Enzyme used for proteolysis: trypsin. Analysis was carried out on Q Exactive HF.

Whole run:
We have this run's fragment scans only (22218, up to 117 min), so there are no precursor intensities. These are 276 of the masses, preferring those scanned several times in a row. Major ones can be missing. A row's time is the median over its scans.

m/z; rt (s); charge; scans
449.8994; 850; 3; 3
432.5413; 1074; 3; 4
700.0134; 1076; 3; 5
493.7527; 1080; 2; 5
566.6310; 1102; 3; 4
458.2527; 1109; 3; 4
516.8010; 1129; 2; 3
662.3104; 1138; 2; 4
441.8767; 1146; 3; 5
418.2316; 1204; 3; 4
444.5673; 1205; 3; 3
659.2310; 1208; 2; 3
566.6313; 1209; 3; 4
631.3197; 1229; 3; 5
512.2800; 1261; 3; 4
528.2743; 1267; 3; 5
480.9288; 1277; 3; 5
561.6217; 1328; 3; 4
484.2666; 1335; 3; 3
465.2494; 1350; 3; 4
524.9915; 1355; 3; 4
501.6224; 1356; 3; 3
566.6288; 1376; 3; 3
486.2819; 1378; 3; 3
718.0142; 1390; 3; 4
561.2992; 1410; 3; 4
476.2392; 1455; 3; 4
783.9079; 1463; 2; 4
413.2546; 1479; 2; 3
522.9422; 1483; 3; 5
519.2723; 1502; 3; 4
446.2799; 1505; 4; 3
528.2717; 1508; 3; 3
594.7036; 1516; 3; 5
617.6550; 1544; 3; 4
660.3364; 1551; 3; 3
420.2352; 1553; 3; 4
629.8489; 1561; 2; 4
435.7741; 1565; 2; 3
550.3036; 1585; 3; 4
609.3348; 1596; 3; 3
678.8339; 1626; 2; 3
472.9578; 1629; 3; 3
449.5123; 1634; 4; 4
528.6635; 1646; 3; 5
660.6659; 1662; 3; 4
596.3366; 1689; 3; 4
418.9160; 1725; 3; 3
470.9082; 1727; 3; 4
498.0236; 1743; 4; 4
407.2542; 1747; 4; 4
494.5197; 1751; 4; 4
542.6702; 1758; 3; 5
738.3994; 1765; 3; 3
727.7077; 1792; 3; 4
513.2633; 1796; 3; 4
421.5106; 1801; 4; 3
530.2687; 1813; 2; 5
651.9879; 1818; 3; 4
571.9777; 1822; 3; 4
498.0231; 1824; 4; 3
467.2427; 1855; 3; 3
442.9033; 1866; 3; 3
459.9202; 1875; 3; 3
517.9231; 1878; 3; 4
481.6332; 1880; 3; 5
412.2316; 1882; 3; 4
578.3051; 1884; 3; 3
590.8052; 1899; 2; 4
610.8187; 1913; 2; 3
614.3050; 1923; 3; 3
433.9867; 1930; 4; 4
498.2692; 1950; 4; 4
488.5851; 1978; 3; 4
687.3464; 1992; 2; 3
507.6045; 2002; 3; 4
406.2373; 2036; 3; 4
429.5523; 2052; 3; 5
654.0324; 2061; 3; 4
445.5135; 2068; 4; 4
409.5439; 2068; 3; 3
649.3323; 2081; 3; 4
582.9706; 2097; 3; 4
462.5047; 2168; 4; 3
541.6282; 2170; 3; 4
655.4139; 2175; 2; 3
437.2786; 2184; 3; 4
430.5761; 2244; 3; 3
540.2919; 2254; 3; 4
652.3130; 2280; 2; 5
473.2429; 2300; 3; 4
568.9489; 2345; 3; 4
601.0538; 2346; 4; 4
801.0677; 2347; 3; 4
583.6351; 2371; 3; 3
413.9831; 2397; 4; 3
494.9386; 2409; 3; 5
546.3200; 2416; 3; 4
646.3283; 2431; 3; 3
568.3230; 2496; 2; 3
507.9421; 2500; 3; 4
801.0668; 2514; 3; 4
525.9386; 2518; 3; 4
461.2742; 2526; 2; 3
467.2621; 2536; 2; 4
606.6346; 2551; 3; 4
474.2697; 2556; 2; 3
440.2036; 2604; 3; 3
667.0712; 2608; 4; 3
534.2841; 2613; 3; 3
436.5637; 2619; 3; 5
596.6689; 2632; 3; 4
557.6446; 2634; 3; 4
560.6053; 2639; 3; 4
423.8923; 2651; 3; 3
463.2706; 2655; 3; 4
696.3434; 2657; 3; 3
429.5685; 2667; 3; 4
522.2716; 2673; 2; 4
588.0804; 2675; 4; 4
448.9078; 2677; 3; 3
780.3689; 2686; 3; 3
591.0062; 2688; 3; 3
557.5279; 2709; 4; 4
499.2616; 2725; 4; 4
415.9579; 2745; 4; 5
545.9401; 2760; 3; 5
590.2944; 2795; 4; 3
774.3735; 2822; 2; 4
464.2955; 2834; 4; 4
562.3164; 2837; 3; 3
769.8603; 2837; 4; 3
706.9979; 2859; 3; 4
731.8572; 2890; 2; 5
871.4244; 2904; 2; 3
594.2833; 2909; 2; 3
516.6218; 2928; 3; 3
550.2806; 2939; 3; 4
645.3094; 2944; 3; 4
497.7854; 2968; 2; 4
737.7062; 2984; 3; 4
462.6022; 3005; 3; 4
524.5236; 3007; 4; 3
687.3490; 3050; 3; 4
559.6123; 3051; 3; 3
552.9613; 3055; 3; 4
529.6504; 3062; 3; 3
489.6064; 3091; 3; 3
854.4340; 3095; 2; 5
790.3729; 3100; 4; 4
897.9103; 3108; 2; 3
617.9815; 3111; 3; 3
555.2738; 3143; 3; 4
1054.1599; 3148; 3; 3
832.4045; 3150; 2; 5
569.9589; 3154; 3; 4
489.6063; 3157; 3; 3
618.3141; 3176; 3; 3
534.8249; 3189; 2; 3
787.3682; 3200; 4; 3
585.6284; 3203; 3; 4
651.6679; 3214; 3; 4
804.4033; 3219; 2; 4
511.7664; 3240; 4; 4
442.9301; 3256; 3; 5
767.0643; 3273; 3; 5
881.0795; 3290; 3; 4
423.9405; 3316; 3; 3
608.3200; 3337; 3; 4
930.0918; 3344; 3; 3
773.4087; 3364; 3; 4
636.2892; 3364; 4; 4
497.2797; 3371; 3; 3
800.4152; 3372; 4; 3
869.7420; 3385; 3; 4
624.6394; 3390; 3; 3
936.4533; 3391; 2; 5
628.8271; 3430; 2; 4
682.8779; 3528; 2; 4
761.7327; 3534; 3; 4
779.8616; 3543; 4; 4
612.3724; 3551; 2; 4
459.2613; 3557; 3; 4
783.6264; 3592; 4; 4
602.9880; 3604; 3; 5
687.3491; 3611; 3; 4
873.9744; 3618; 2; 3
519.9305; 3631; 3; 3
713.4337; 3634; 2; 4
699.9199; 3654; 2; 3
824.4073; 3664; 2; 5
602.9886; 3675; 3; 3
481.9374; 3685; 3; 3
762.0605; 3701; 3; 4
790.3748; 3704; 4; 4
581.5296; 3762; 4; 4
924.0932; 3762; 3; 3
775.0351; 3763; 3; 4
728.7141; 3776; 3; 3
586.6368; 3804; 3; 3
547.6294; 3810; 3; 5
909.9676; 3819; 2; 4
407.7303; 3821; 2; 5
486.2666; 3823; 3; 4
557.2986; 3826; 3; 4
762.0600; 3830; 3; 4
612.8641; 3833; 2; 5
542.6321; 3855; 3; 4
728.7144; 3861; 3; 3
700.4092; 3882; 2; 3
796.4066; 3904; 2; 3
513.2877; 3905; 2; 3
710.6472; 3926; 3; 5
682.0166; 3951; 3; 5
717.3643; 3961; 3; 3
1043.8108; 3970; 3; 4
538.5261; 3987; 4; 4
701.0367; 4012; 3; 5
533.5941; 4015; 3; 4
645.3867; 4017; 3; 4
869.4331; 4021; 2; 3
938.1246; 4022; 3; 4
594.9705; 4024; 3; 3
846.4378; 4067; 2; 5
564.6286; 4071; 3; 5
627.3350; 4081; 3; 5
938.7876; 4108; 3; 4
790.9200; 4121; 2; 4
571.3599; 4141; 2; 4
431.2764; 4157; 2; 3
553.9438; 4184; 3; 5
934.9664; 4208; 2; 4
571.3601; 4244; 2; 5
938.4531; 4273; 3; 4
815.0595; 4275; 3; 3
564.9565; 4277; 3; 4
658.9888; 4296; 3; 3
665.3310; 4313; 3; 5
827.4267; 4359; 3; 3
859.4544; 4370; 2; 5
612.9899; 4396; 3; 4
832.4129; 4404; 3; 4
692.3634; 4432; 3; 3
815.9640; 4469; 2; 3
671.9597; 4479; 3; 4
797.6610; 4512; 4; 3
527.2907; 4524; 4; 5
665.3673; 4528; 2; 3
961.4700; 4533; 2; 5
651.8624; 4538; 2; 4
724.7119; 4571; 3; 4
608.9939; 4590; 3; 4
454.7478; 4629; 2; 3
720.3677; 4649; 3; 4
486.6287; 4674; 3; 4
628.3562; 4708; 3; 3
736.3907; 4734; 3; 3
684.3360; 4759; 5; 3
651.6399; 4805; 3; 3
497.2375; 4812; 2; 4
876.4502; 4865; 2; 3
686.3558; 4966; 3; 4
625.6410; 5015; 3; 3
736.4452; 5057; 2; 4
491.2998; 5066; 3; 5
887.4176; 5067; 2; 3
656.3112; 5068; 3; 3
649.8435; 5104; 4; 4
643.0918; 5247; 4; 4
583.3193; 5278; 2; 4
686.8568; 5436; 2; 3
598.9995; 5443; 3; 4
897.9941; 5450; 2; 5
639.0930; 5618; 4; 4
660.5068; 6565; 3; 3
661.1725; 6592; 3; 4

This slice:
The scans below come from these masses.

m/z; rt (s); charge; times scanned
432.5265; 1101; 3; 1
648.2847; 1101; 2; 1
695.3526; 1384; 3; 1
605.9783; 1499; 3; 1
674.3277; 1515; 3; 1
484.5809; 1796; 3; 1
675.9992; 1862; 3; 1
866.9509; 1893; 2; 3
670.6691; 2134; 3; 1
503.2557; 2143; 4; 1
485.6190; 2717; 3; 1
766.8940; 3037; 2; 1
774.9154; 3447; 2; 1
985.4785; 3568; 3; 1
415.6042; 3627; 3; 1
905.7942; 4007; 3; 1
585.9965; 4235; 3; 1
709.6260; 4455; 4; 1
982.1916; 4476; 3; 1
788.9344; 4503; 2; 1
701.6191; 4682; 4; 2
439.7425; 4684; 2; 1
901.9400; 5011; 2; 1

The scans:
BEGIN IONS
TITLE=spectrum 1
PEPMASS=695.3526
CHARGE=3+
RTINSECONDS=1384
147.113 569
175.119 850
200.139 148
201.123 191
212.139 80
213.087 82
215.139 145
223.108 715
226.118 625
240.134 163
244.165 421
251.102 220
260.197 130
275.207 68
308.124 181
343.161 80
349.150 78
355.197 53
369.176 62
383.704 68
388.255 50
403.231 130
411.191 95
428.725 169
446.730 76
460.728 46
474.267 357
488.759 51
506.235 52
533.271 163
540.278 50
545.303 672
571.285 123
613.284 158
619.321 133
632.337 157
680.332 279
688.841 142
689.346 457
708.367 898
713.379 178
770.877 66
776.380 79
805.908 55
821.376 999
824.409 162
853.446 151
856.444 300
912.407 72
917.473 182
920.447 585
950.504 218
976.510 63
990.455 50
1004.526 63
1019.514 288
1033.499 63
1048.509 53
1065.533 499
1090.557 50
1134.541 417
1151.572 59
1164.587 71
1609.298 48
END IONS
Candidate: SYGAKGQD(+14.02)VVDKNYAAIDR
Match probability: 0.50
Could also be: SYGAK(+14.02)GQDVVDKNYAAIDR (confidence 0.40)
The doubt is over which residue is modified.
Assigned peaks (first sequence): 175.119 [y1], 200.139 [int AK], 223.108 [a2], 251.102 [b2], 308.124 [b3], 349.150 [int NYA], 403.231 [y3], 411.191 [b8^2], 460.728 [b9^2], 474.267 [y4], 533.271 [y9^2], 545.303 [y5], 632.337 [y11^2], 680.332 [b13-17^2], 688.841 [b13^2], 689.346 [prec-18^3], 708.367 [y6], 821.376 [b8], 853.446 [y15^2], 917.473 [y17^2], 920.447 [b9], 950.504 [y8], 1019.514 [b10], 1048.509 [y9-17], 1065.533 [y9], 1134.541 [b11]

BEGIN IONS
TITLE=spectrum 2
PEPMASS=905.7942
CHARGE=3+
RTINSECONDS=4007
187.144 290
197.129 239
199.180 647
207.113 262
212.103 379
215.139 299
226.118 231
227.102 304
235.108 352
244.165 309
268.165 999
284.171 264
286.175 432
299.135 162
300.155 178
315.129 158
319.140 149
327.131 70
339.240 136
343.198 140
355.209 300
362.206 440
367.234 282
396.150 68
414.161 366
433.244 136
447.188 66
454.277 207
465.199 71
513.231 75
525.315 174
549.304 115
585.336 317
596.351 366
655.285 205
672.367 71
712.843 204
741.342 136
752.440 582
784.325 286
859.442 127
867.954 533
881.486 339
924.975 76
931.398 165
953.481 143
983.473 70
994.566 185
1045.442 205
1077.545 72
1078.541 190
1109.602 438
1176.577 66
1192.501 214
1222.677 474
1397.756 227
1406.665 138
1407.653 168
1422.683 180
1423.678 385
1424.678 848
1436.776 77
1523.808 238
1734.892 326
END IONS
Candidate: VVYAETFGNPNSDVLDLEGVAAVAHK
Match probability: 0.99
Assigned peaks: 284.171 [y2], 299.135 [int PNS], 300.155 [int LEG], 319.140 [int FGN], 355.209 [y3], 362.206 [b3], 414.161 [int PNSD], 433.244 [b4], 454.277 [y4], 465.199 [int YAET], 513.231 [int PNSDV], 525.315 [y5], 596.351 [y6], 752.440 [y8], 859.442 [y17-17^2], 867.954 [y17^2], 881.486 [y9], 924.975 [y18^2], 953.481 [y19^2], 994.566 [y10], 1077.545 [y21^2], 1109.602 [y11], 1222.677 [y12], 1436.776 [y14], 1523.808 [y15], 1734.892 [y17]

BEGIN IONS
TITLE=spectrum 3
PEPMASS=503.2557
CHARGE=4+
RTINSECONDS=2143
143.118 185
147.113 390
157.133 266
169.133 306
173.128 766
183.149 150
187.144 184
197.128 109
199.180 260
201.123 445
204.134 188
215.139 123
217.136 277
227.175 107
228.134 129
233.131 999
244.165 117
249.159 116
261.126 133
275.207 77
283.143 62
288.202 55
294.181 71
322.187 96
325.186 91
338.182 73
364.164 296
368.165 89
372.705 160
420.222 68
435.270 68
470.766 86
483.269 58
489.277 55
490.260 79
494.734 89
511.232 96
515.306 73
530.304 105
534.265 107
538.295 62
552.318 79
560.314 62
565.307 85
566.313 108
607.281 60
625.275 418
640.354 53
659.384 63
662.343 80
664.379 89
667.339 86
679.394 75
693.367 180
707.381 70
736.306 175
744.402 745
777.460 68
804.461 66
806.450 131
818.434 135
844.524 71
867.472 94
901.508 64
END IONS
Candidate: MLAHLLKYDTAQGGFC(+57.02)GK
Match probability: 0.90
Assigned peaks: 147.113 [y1], 204.134 [y2], 217.136 [a2], 322.187 [int LAH], 364.164 [y3], 435.270 [int LAHL], 511.232 [y4], 566.313 [b5], 625.275 [y6], 679.394 [b6], 693.367 [b12^2], 736.306 [y7-17]

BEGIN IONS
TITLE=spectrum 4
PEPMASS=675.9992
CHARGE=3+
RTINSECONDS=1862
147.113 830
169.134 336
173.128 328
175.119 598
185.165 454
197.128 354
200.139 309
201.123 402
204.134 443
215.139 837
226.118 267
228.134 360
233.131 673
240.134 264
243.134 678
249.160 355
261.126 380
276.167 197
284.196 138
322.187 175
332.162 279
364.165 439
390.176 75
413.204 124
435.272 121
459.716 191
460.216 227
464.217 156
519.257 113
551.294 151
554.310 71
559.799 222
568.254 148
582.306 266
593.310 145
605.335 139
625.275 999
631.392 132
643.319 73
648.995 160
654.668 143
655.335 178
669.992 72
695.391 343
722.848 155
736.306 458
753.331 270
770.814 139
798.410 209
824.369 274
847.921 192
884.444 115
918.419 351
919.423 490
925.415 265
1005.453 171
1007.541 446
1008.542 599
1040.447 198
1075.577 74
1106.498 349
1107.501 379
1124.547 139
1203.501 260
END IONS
Relative to scan 3, this peptide measures about 15.98 Da heavier. The peaks in common include that scan's y1, y2, y3 and y6. Shifted by that mass: that scan's b5 to 582.306, b6 to 695.391.
Candidate: M(+15.99)LAHLLKYDTAQGGFC(+57.02)GK
Match probability: 0.99
Assigned peaks: 147.113 [y1], 197.128 [b2-64], 204.134 [y2], 233.131 [a2], 261.126 [b2], 322.187 [int LAH], 332.162 [b3], 364.165 [y3], 390.176 [int QGGF], 435.272 [int LAHL], 551.294 [b9^2], 554.310 [a5], 568.254 [y5], 582.306 [b5], 625.275 [y6], 631.392 [b6-64], 654.668 [prec-64^3], 669.992 [prec-18^3], 695.391 [b6], 722.848 [y13^2], 736.306 [y7-17], 753.331 [y7], 824.369 [y8], 847.921 [y15^2], 925.415 [y9], 1040.447 [y10], 1203.501 [y11]

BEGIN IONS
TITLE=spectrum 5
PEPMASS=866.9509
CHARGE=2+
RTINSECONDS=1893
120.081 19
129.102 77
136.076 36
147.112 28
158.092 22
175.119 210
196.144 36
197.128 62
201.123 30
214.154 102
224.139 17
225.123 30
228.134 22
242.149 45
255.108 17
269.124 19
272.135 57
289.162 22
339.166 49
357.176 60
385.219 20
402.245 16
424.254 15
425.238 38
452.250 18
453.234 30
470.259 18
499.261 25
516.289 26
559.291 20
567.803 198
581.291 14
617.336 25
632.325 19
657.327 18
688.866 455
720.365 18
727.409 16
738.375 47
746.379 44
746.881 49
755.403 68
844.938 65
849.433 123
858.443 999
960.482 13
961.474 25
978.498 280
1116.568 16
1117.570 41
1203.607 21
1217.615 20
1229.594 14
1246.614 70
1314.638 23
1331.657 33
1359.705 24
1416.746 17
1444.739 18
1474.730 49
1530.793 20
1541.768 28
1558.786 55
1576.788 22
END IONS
Candidate: unknown

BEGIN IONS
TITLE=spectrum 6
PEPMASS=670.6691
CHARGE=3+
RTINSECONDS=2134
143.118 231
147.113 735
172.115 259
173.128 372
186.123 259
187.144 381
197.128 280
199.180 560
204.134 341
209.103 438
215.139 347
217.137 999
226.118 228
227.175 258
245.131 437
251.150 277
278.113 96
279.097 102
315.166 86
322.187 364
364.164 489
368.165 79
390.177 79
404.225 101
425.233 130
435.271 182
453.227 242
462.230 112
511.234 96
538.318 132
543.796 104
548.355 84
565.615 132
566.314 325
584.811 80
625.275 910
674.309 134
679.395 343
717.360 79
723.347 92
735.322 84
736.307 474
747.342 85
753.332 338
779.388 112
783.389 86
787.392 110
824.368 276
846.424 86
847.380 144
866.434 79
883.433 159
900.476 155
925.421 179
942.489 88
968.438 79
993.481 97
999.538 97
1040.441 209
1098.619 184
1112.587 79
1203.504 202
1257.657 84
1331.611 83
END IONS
The same neutral mass as scan 3, at another charge and at about the same time. Recurring here: that scan's b5, b6, y1, y2, y3, y4 and y6.
Candidate: MLAHLLKYDTAQGGFC(+57.02)GK
Match probability: 0.99
Assigned peaks: 147.113 [y1], 186.123 [y2-18], 199.180 [int LL-28], 204.134 [y2], 209.103 [int AH], 217.137 [a2], 227.175 [int LL], 245.131 [b2], 251.150 [int HL], 279.097 [int YD], 322.187 [int LAH], 364.164 [y3], 390.177 [int QGGF], 425.233 [a4], 435.271 [int LAHL], 453.227 [b4], 511.234 [y4], 538.318 [a5], 565.615 [y15^3], 566.314 [b5], 584.811 [b10-18^2], 625.275 [y6], 679.395 [b6], 736.307 [y7-17], 753.332 [y7], 779.388 [y14^2], 824.368 [y8], 883.433 [y16^2], 925.421 [y9], 1040.441 [y10], 1203.504 [y11], 1257.657 [b11], 1331.611 [y12]

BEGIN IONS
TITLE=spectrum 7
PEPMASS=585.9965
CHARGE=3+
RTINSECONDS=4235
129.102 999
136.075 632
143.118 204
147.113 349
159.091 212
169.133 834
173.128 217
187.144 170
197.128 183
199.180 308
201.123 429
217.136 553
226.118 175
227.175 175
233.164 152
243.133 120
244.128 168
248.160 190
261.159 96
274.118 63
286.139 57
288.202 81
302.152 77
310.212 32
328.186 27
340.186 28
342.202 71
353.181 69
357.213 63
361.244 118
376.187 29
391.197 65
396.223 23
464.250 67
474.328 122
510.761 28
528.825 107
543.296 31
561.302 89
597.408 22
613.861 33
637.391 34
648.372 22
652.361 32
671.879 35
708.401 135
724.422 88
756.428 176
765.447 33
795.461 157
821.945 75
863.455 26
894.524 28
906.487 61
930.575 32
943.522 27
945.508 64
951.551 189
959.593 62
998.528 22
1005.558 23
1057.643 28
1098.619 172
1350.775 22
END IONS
Candidate: LMGLDKFGVASYLLTK
Match probability: 0.99
Assigned peaks: 129.102 [y1-18], 136.075 [immonium Y], 147.113 [y1], 217.136 [a2], 248.160 [y2], 286.139 [int GLD], 302.152 [b3], 357.213 [int LDK], 361.244 [y3], 391.197 [int DKF], 474.328 [y4], 613.861 [y11^2], 637.391 [y5], 724.422 [y6], 756.428 [y14^2], 795.461 [y7], 821.945 [y15^2], 894.524 [y8], 951.551 [y9], 1098.619 [y10]

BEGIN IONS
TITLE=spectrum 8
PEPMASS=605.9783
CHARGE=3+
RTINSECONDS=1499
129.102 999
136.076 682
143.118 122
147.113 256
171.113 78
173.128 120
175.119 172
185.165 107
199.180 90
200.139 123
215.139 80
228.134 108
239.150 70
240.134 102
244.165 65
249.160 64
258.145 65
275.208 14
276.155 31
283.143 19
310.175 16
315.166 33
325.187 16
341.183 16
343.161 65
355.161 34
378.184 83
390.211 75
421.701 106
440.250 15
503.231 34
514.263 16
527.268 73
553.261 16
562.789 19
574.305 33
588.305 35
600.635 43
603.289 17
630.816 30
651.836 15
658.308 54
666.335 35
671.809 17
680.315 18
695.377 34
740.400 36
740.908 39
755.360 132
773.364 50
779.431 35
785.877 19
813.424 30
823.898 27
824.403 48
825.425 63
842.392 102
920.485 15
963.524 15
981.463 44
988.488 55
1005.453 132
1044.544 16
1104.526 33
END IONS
Candidate: QKDLNIVYSPMHGTGR
Match probability: 0.99
Assigned peaks: 136.076 [immonium Y], 175.119 [y1], 239.150 [b2-18], 240.134 [b2-17], 343.161 [int DLN], 355.161 [b3-17], 378.184 [y7^2], 390.211 [y4], 421.701 [y8^2], 503.231 [y9^2], 527.268 [y5], 658.308 [y6], 666.335 [y12^2], 695.377 [b6-17], 755.360 [y7], 842.392 [y8], 1005.453 [y9], 1044.544 [b9-17], 1104.526 [y10]

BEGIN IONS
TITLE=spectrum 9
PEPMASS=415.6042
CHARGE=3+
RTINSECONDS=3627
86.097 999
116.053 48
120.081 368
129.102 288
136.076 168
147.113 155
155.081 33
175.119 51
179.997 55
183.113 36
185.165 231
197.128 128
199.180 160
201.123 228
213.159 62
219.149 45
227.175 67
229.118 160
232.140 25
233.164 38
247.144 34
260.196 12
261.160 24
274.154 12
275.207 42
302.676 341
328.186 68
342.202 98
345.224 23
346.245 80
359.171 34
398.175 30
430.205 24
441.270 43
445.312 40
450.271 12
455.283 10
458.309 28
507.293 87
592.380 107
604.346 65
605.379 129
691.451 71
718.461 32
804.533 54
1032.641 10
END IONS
Candidate: VIDLLVFVAKK
Match probability: 0.99
Assigned peaks: 86.097 [immonium L/I], 120.081 [immonium F], 129.102 [y1-18], 147.113 [y1], 185.165 [a2], 199.180 [int LL-28], 201.123 [int ID-28], 213.159 [b2], 219.149 [int VF-28], 227.175 [int LL], 229.118 [int ID], 247.144 [int VF], 275.207 [y2], 328.186 [b3], 342.202 [int IDL], 346.245 [y3], 441.270 [b4], 445.312 [y4], 455.283 [int IDLL], 592.380 [y5], 691.451 [y6], 804.533 [y7], 1032.641 [y9]

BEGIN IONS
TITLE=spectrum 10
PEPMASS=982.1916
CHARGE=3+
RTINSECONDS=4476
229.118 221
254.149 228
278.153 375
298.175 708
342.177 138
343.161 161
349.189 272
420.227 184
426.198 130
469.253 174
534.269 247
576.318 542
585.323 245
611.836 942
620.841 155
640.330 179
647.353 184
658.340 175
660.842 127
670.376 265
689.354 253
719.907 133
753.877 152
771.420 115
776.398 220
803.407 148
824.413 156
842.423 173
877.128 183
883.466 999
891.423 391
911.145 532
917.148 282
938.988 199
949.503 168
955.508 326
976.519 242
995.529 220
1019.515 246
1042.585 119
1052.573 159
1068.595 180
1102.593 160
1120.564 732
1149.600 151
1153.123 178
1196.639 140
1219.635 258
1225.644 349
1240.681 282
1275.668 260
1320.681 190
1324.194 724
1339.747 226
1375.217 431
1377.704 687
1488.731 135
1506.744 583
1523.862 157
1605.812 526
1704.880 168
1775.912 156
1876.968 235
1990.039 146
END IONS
Candidate: LVPSLSSSAPFLNSLNGSYGLRFFSKR
Match probability: 0.25
Assigned peaks: 771.420 [b8], 976.519 [prec-17^3]

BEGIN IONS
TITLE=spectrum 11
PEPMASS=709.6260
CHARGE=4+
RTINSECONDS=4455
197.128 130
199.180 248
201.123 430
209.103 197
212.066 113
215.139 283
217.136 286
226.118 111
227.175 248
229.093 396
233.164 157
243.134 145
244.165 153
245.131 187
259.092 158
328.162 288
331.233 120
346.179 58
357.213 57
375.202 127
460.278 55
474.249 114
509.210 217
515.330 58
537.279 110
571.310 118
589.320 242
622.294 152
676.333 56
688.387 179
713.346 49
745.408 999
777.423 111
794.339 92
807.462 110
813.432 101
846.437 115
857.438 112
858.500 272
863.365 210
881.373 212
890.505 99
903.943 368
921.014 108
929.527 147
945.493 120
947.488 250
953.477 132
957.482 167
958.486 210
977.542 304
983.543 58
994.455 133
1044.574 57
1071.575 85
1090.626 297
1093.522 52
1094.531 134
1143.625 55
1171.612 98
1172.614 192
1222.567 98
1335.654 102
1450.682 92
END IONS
Candidate: AHNGEIGDSIVELDKLDVALGVEELAK via the M+1 peak
Match probability: 0.99
Assigned peaks: 201.123 [y2-17], 209.103 [b2], 215.139 [int EI-28], 243.134 [int EI], 259.092 [int EE], 331.233 [y3], 357.213 [int LDK], 460.278 [y4], 509.210 [b5], 571.310 [y5-18], 589.320 [y5], 622.294 [b6], 688.387 [y6], 745.408 [y7], 794.339 [b8], 846.437 [b16^2], 858.500 [y8], 863.365 [b9-18], 881.373 [b9], 903.943 [b17^2], 921.014 [y17^2], 929.527 [y9], 945.493 [prec^3], 953.477 [b18^2], 994.455 [b10], 1093.522 [b11], 1094.531 [b11 13C], 1143.625 [y11], 1222.567 [b12], 1335.654 [b13], 1450.682 [b14]

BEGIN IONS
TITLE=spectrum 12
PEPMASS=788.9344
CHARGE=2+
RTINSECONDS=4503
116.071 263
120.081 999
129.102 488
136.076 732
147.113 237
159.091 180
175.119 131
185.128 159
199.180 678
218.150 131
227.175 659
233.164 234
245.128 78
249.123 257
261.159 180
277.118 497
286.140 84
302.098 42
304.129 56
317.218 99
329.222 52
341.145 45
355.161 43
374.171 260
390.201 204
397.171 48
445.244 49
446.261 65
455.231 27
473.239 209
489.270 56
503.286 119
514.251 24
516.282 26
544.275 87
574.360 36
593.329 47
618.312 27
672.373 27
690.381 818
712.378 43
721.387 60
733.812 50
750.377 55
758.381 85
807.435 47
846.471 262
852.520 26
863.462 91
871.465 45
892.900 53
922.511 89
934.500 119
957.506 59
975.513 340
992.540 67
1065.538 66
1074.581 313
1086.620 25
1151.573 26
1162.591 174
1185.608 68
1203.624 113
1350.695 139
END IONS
Candidate: ILFEVEGVPFDIAK
Match probability: 0.99
Assigned peaks: 120.081 [immonium F], 129.102 [y1-18], 147.113 [y1], 185.128 [int IA], 199.180 [a2], 218.150 [y2], 227.175 [b2], 233.164 [int LF-28], 245.128 [int PF], 249.123 [int FE-28], 261.159 [int LF], 277.118 [int FE], 286.140 [int VEG], 390.201 [int LFE], 446.261 [y4], 473.239 [int PFDI], 489.270 [int LFEV], 503.286 [b4], 544.275 [int PFDIA], 593.329 [y5], 672.373 [y6-18], 690.381 [y6], 846.471 [y8], 957.506 [y9-18], 975.513 [y9], 1074.581 [y10], 1185.608 [y11-18], 1203.624 [y11], 1350.695 [y12]

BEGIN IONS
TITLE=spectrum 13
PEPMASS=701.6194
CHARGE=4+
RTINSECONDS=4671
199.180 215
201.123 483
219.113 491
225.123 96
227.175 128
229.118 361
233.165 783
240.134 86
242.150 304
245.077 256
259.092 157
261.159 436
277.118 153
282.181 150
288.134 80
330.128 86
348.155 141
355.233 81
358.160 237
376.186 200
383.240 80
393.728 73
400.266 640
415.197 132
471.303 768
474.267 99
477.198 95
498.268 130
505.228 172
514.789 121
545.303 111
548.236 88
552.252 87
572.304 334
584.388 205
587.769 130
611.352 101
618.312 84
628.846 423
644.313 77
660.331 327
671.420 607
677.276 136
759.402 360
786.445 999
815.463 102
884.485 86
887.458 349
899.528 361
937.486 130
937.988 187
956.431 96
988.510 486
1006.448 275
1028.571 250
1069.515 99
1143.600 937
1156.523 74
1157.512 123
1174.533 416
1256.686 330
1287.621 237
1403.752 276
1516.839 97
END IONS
Candidate: AFEEAEKNAPSIIFIDEIDSIAPKR
Match probability: 0.99
Assigned peaks: 199.180 [int II-28], 201.123 [int SI], 219.113 [b2], 227.175 [int II], 229.118 [int ID], 233.165 [int IF-28], 245.077 [int DE], 259.092 [int EE], 261.159 [int IF], 277.118 [int FE], 282.181 [int IAP], 330.128 [int EEA], 348.155 [b3], 358.160 [int IDE], 376.186 [int FID], 383.240 [y3-17], 393.728 [y7^2], 400.266 [y3], 471.303 [y4], 477.198 [b4], 505.228 [int FIDE], 514.789 [y9^2], 548.236 [b5], 572.304 [y10^2], 584.388 [y5], 587.769 [b11^2], 628.846 [y11^2], 644.313 [b12^2], 671.420 [y6], 677.276 [b6], 786.445 [y7], 815.463 [y14^2], 899.528 [y8], 1028.571 [y9], 1143.600 [y10], 1156.523 [b11-18], 1157.512 [b11-17], 1174.533 [b11], 1256.686 [y11], 1287.621 [b12], 1403.752 [y12], 1516.839 [y13]

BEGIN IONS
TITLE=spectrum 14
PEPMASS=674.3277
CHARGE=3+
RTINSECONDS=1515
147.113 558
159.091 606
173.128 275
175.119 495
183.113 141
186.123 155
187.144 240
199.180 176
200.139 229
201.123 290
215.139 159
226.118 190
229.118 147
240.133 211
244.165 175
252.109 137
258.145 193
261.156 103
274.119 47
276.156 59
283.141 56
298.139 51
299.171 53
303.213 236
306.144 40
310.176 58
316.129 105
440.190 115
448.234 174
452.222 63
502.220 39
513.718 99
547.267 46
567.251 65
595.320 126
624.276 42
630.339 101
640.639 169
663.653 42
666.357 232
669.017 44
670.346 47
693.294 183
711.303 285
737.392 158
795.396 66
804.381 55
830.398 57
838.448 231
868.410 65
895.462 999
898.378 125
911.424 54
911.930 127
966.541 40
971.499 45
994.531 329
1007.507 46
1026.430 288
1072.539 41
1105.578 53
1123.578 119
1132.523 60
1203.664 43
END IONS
Candidate: HNTVDGSWEVGTAAYEKR via the M+1 peak
Match probability: 0.99
Assigned peaks: 159.091 [immonium W], 173.128 [int TV-28], 175.119 [y1], 183.113 [int TV-18], 201.123 [int TV], 229.118 [int EV], 240.133 [int EK-18], 252.109 [b2], 258.145 [int EK], 274.119 [int SW], 303.213 [y2], 306.144 [int AAY], 316.129 [int WE], 440.190 [b8-18^2], 448.234 [y8^2], 452.222 [b4], 513.718 [b9^2], 567.251 [b5], 595.320 [y4], 624.276 [b6], 666.357 [y5], 693.294 [b7-18], 711.303 [b7], 737.392 [y6], 838.448 [y7], 895.462 [y8], 994.531 [y9], 1026.430 [b9], 1123.578 [y10]

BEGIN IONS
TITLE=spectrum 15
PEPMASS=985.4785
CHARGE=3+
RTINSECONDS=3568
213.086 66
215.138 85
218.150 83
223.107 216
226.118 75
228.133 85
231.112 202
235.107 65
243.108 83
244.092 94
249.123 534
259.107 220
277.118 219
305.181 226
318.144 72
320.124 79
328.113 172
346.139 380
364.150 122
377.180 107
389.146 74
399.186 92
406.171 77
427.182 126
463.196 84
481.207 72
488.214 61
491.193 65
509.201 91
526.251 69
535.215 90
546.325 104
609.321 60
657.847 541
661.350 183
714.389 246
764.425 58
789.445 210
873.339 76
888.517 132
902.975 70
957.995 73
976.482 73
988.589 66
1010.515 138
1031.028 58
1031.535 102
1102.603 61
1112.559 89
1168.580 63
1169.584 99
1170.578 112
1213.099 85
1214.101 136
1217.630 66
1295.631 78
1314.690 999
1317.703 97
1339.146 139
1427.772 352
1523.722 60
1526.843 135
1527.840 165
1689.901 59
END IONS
Candidate: EFSYSNYEQNYVLPDDVVKDQISAK via the M+3 peak
Match probability: 0.99
Assigned peaks: 213.086 [int PD], 218.150 [y2], 235.107 [int FS], 243.108 [int QN], 244.092 [int DQ], 249.123 [a2], 259.107 [b2-18], 277.118 [b2], 305.181 [y3], 328.113 [int PDD], 346.139 [b3-18], 364.150 [b3], 377.180 [int NYV], 406.171 [int QNY], 427.182 [int PDDV], 509.201 [b4-18], 526.251 [int PDDVV], 535.215 [int NYEQ], 546.325 [y5], 609.321 [y11^2], 657.847 [y12^2], 661.350 [y6], 714.389 [y13^2], 789.445 [y7], 873.339 [b7-18], 888.517 [y8], 957.995 [y17-17^2], 1031.028 [y18^2], 1031.535 [y18^2 13C], 1102.603 [y10], 1112.559 [y19^2], 1169.584 [y20^2], 1213.099 [y21^2], 1217.630 [y11], 1314.690 [y12], 1427.772 [y13], 1526.843 [y14], 1527.840 [y14 13C], 1689.901 [y15]

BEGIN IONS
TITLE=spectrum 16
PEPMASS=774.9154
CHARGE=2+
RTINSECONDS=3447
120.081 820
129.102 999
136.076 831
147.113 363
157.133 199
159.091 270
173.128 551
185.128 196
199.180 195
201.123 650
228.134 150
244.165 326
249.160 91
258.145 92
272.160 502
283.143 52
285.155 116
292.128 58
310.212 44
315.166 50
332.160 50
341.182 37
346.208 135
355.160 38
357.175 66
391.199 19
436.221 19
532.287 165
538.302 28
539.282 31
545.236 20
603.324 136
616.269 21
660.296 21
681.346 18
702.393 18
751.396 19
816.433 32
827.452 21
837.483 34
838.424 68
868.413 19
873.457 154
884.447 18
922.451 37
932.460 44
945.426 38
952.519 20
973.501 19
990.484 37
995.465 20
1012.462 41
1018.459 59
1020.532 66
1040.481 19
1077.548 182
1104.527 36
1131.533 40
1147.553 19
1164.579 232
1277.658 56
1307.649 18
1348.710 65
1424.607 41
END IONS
Candidate: TVALSGFGNVAWGAAK
Match probability: 0.99
Assigned peaks: 120.081 [immonium F], 129.102 [y1-18], 147.113 [y1], 157.133 [int AL-28], 159.091 [immonium W], 173.128 [a2], 185.128 [int AL], 201.123 [b2], 244.165 [a3], 258.145 [int LSG], 272.160 [b3], 285.155 [int NVA], 292.128 [int SGF], 346.208 [y4], 532.287 [y5], 539.282 [y11^2], 603.324 [y6], 702.393 [y7], 816.433 [y8], 873.457 [y9], 1020.532 [y10], 1077.548 [y11], 1147.553 [y12-17], 1164.579 [y12], 1277.658 [y13], 1348.710 [y14]

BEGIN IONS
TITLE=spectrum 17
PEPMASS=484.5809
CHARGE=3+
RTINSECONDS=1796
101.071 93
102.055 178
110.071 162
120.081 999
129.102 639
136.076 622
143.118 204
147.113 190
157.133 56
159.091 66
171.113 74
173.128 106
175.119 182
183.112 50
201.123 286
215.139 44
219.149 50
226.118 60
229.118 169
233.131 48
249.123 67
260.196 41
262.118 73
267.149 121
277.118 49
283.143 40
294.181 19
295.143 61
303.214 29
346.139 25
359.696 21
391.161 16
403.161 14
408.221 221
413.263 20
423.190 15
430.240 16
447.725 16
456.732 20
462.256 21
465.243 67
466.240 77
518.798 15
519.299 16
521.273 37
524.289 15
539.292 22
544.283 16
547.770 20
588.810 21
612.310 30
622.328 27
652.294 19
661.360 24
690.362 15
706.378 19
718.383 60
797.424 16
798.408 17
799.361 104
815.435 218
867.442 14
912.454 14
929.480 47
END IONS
Candidate: VEFFNPGGSVKDR
Match probability: 0.99
Assigned peaks: 102.055 [immonium E], 120.081 [immonium F], 175.119 [y1], 201.123 [a2], 229.118 [b2], 359.696 [y7^2], 408.221 [y8^2], 456.732 [y9-17^2], 465.243 [y9^2], 612.310 [y11^2], 661.360 [y6], 718.383 [y7], 797.424 [y8-18], 798.408 [y8-17], 815.435 [y8], 912.454 [y9-17], 929.480 [y9]

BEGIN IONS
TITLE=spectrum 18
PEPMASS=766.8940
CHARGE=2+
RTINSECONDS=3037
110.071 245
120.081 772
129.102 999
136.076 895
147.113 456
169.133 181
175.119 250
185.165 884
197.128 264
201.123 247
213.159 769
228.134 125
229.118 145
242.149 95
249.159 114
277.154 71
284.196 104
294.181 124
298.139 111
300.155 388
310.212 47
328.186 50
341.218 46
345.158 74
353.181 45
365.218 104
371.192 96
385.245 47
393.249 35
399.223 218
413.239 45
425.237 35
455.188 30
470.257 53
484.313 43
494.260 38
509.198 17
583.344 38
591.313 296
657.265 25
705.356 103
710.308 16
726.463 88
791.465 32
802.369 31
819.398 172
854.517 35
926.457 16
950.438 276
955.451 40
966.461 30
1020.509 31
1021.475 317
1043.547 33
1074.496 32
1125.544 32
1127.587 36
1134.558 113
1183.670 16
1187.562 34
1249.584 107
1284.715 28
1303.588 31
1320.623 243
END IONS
Candidate: VLADLAMNNPEAFK
Match probability: 0.99
Assigned peaks: 120.081 [immonium F], 129.102 [y1-18], 147.113 [y1], 185.165 [a2], 201.123 [int DL-28], 213.159 [b2], 229.118 [int DL], 277.154 [y2-17], 284.196 [b3], 294.181 [y2], 298.139 [int PEA], 300.155 [int LAD], 365.218 [y3], 371.192 [int ADLA], 399.223 [b4], 413.239 [int LADL], 455.188 [int NNPE], 494.260 [y4], 583.344 [b6], 591.313 [y5], 705.356 [y6], 802.369 [y7-17], 819.398 [y7], 950.438 [y8], 1021.475 [y9], 1134.558 [y10], 1249.584 [y11], 1303.588 [y12-17], 1320.623 [y12]

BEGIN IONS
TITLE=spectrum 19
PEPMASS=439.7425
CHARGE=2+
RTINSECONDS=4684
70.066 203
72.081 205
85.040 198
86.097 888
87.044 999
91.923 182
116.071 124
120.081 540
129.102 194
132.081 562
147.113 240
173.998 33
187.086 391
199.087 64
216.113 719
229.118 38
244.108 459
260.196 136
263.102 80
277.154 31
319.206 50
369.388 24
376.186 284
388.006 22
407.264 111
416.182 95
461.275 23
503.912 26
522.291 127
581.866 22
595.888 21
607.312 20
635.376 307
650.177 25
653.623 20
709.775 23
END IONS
Candidate: GWLDFLK
Match probability: 0.99
Assigned peaks: 86.097 [immonium L/I], 120.081 [immonium F], 129.102 [y1-18], 147.113 [y1], 216.113 [a2], 229.118 [int LD], 244.108 [b2], 260.196 [y2], 263.102 [int DF], 376.186 [int LDF], 407.264 [y3], 522.291 [y4], 635.376 [y5]

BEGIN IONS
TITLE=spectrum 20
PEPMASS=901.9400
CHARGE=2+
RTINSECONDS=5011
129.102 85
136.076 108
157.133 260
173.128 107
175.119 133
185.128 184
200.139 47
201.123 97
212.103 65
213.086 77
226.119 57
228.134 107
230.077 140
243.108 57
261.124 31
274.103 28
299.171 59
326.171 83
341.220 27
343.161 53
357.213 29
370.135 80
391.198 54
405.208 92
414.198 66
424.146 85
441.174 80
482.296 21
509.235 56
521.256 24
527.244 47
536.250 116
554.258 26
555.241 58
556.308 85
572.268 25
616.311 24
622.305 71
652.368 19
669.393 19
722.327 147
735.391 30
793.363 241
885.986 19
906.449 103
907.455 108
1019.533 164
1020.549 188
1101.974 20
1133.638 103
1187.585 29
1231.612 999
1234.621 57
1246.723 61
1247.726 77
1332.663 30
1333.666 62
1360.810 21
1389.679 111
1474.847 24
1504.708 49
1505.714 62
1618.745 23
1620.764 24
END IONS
Candidate: ALNDGTPDLLAWMTER
Match probability: 0.99
Assigned peaks: 157.133 [a2], 175.119 [y1], 185.128 [b2], 200.139 [int LN-28], 213.086 [int PD], 228.134 [int LN], 230.077 [int ND], 274.103 [int DGT], 299.171 [b3], 326.171 [int PDL], 343.161 [int LND], 405.208 [y3], 414.198 [b4], 536.250 [y4], 554.258 [b6-18], 555.241 [b6-17], 572.268 [b6], 616.311 [y10^2], 722.327 [y5], 793.363 [y6], 906.449 [y7], 907.455 [y7 13C], 1019.533 [y8], 1231.612 [y10], 1332.663 [y11], 1389.679 [y12], 1504.708 [y13], 1505.714 [y13 13C], 1618.745 [y14]

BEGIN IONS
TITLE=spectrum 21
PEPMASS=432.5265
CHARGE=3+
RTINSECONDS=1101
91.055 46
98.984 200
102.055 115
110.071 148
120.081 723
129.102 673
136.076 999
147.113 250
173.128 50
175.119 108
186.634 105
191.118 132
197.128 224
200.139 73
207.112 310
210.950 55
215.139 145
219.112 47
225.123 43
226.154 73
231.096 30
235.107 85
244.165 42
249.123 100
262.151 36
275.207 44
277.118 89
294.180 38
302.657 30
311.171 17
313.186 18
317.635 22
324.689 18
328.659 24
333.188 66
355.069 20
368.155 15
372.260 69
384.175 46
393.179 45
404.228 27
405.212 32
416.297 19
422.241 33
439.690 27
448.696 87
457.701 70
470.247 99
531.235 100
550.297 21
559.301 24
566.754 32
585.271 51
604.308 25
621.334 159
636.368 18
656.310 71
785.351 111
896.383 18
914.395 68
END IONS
Candidate: YAFEEADHASR
Match probability: 0.99
Assigned peaks: 102.055 [immonium E], 110.071 [immonium H], 120.081 [immonium F], 136.076 [immonium Y], 175.119 [y1], 191.118 [int AF-28], 207.112 [a2], 219.112 [int AF], 235.107 [b2], 249.123 [int FE-28], 262.151 [y2], 277.118 [int FE], 328.659 [y6^2], 333.188 [y3], 384.175 [y7-18^2], 393.179 [y7^2], 448.696 [y8-18^2], 457.701 [y8^2], 470.247 [y4], 531.235 [y9^2], 566.754 [y10^2], 585.271 [y5], 656.310 [y6], 785.351 [y7], 896.383 [y8-18], 914.395 [y8]

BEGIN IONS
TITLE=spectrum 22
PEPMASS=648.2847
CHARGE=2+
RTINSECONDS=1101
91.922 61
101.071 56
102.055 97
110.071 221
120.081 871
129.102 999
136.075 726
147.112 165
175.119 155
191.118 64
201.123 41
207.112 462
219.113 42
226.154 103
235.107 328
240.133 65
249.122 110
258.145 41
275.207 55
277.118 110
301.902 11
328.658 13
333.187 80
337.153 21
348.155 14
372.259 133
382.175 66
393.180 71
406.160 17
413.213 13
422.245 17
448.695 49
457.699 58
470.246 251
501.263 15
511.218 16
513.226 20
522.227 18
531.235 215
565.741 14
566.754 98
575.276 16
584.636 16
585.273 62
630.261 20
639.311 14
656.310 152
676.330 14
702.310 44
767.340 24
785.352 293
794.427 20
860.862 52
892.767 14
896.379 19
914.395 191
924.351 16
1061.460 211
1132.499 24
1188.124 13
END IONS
The same neutral mass as scan 21, at another charge and at about the same time. Recurring here: that scan's y6, y6^2, y7, y7^2, y8, y8^2, y9^2 and y10^2.
Candidate: YAFEEADHASR
Match probability: 0.99
Assigned peaks: 102.055 [immonium E], 110.071 [immonium H], 120.081 [immonium F], 136.075 [immonium Y], 175.119 [y1], 191.118 [int AF-28], 207.112 [a2], 219.113 [int AF], 235.107 [b2], 249.122 [int FE-28], 277.118 [int FE], 328.658 [y6^2], 333.187 [y3], 348.155 [int AFE], 382.175 [b3], 393.180 [y7^2], 406.160 [int FEE], 448.695 [y8-18^2], 457.699 [y8^2], 470.246 [y4], 511.218 [b4], 522.227 [y9-18^2], 531.235 [y9^2], 566.754 [y10^2], 585.273 [y5], 656.310 [y6], 767.340 [y7-18], 785.352 [y7], 896.379 [y8-18], 914.395 [y8], 1061.460 [y9], 1132.499 [y10]

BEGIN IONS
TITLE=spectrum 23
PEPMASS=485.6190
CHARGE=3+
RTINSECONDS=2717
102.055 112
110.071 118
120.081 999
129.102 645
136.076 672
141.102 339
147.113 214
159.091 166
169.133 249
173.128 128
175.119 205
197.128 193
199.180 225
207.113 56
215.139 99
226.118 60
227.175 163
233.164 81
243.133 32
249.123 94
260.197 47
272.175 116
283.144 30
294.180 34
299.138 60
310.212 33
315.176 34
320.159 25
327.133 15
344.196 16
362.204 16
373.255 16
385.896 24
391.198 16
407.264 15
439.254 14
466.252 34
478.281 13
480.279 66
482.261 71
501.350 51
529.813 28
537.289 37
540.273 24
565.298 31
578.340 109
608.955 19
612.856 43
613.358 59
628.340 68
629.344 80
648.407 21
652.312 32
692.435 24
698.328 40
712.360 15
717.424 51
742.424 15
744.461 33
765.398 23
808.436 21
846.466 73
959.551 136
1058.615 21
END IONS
Candidate: IWPVLETDKVVR
Match probability: 0.98
Assigned peaks: 102.055 [immonium E], 159.091 [immonium W], 175.119 [y1], 272.175 [a2], 373.255 [y3], 385.896 [y10^3], 478.281 [b4-18], 480.279 [y8^2], 501.350 [y4], 529.813 [y9^2], 578.340 [y10^2], 717.424 [y6], 846.466 [y7], 959.551 [y8], 1058.615 [y9]

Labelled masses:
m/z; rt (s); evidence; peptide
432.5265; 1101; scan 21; YAFEEADHASR
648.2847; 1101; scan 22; YAFEEADHASR
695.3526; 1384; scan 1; SYGAKGQD(+14.02)VVDKNYAAIDR (site uncertain)
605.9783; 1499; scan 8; QKDLNIVYSPMHGTGR
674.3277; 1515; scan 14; HNTVDGSWEVGTAAYEKR via the M+1 peak
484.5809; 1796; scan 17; VEFFNPGGSVKDR
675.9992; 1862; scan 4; M(+15.99)LAHLLKYDTAQGGFC(+57.02)GK
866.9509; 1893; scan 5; unlabelled
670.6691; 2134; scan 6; MLAHLLKYDTAQGGFC(+57.02)GK
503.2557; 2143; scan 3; MLAHLLKYDTAQGGFC(+57.02)GK
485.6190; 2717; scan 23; IWPVLETDKVVR
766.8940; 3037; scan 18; VLADLAMNNPEAFK
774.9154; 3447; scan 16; TVALSGFGNVAWGAAK
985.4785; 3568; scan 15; EFSYSNYEQNYVLPDDVVKDQISAK via the M+3 peak
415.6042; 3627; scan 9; VIDLLVFVAKK
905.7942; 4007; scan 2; VVYAETFGNPNSDVLDLEGVAAVAHK
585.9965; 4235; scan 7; LMGLDKFGVASYLLTK
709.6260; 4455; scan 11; AHNGEIGDSIVELDKLDVALGVEELAK via the M+1 peak
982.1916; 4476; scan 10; LVPSLSSSAPFLNSLNGSYGLRFFSKR (only a guess)
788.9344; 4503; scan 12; ILFEVEGVPFDIAK
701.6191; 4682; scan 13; AFEEAEKNAPSIIFIDEIDSIAPKR
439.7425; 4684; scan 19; GWLDFLK
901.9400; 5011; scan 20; ALNDGTPDLLAWMTER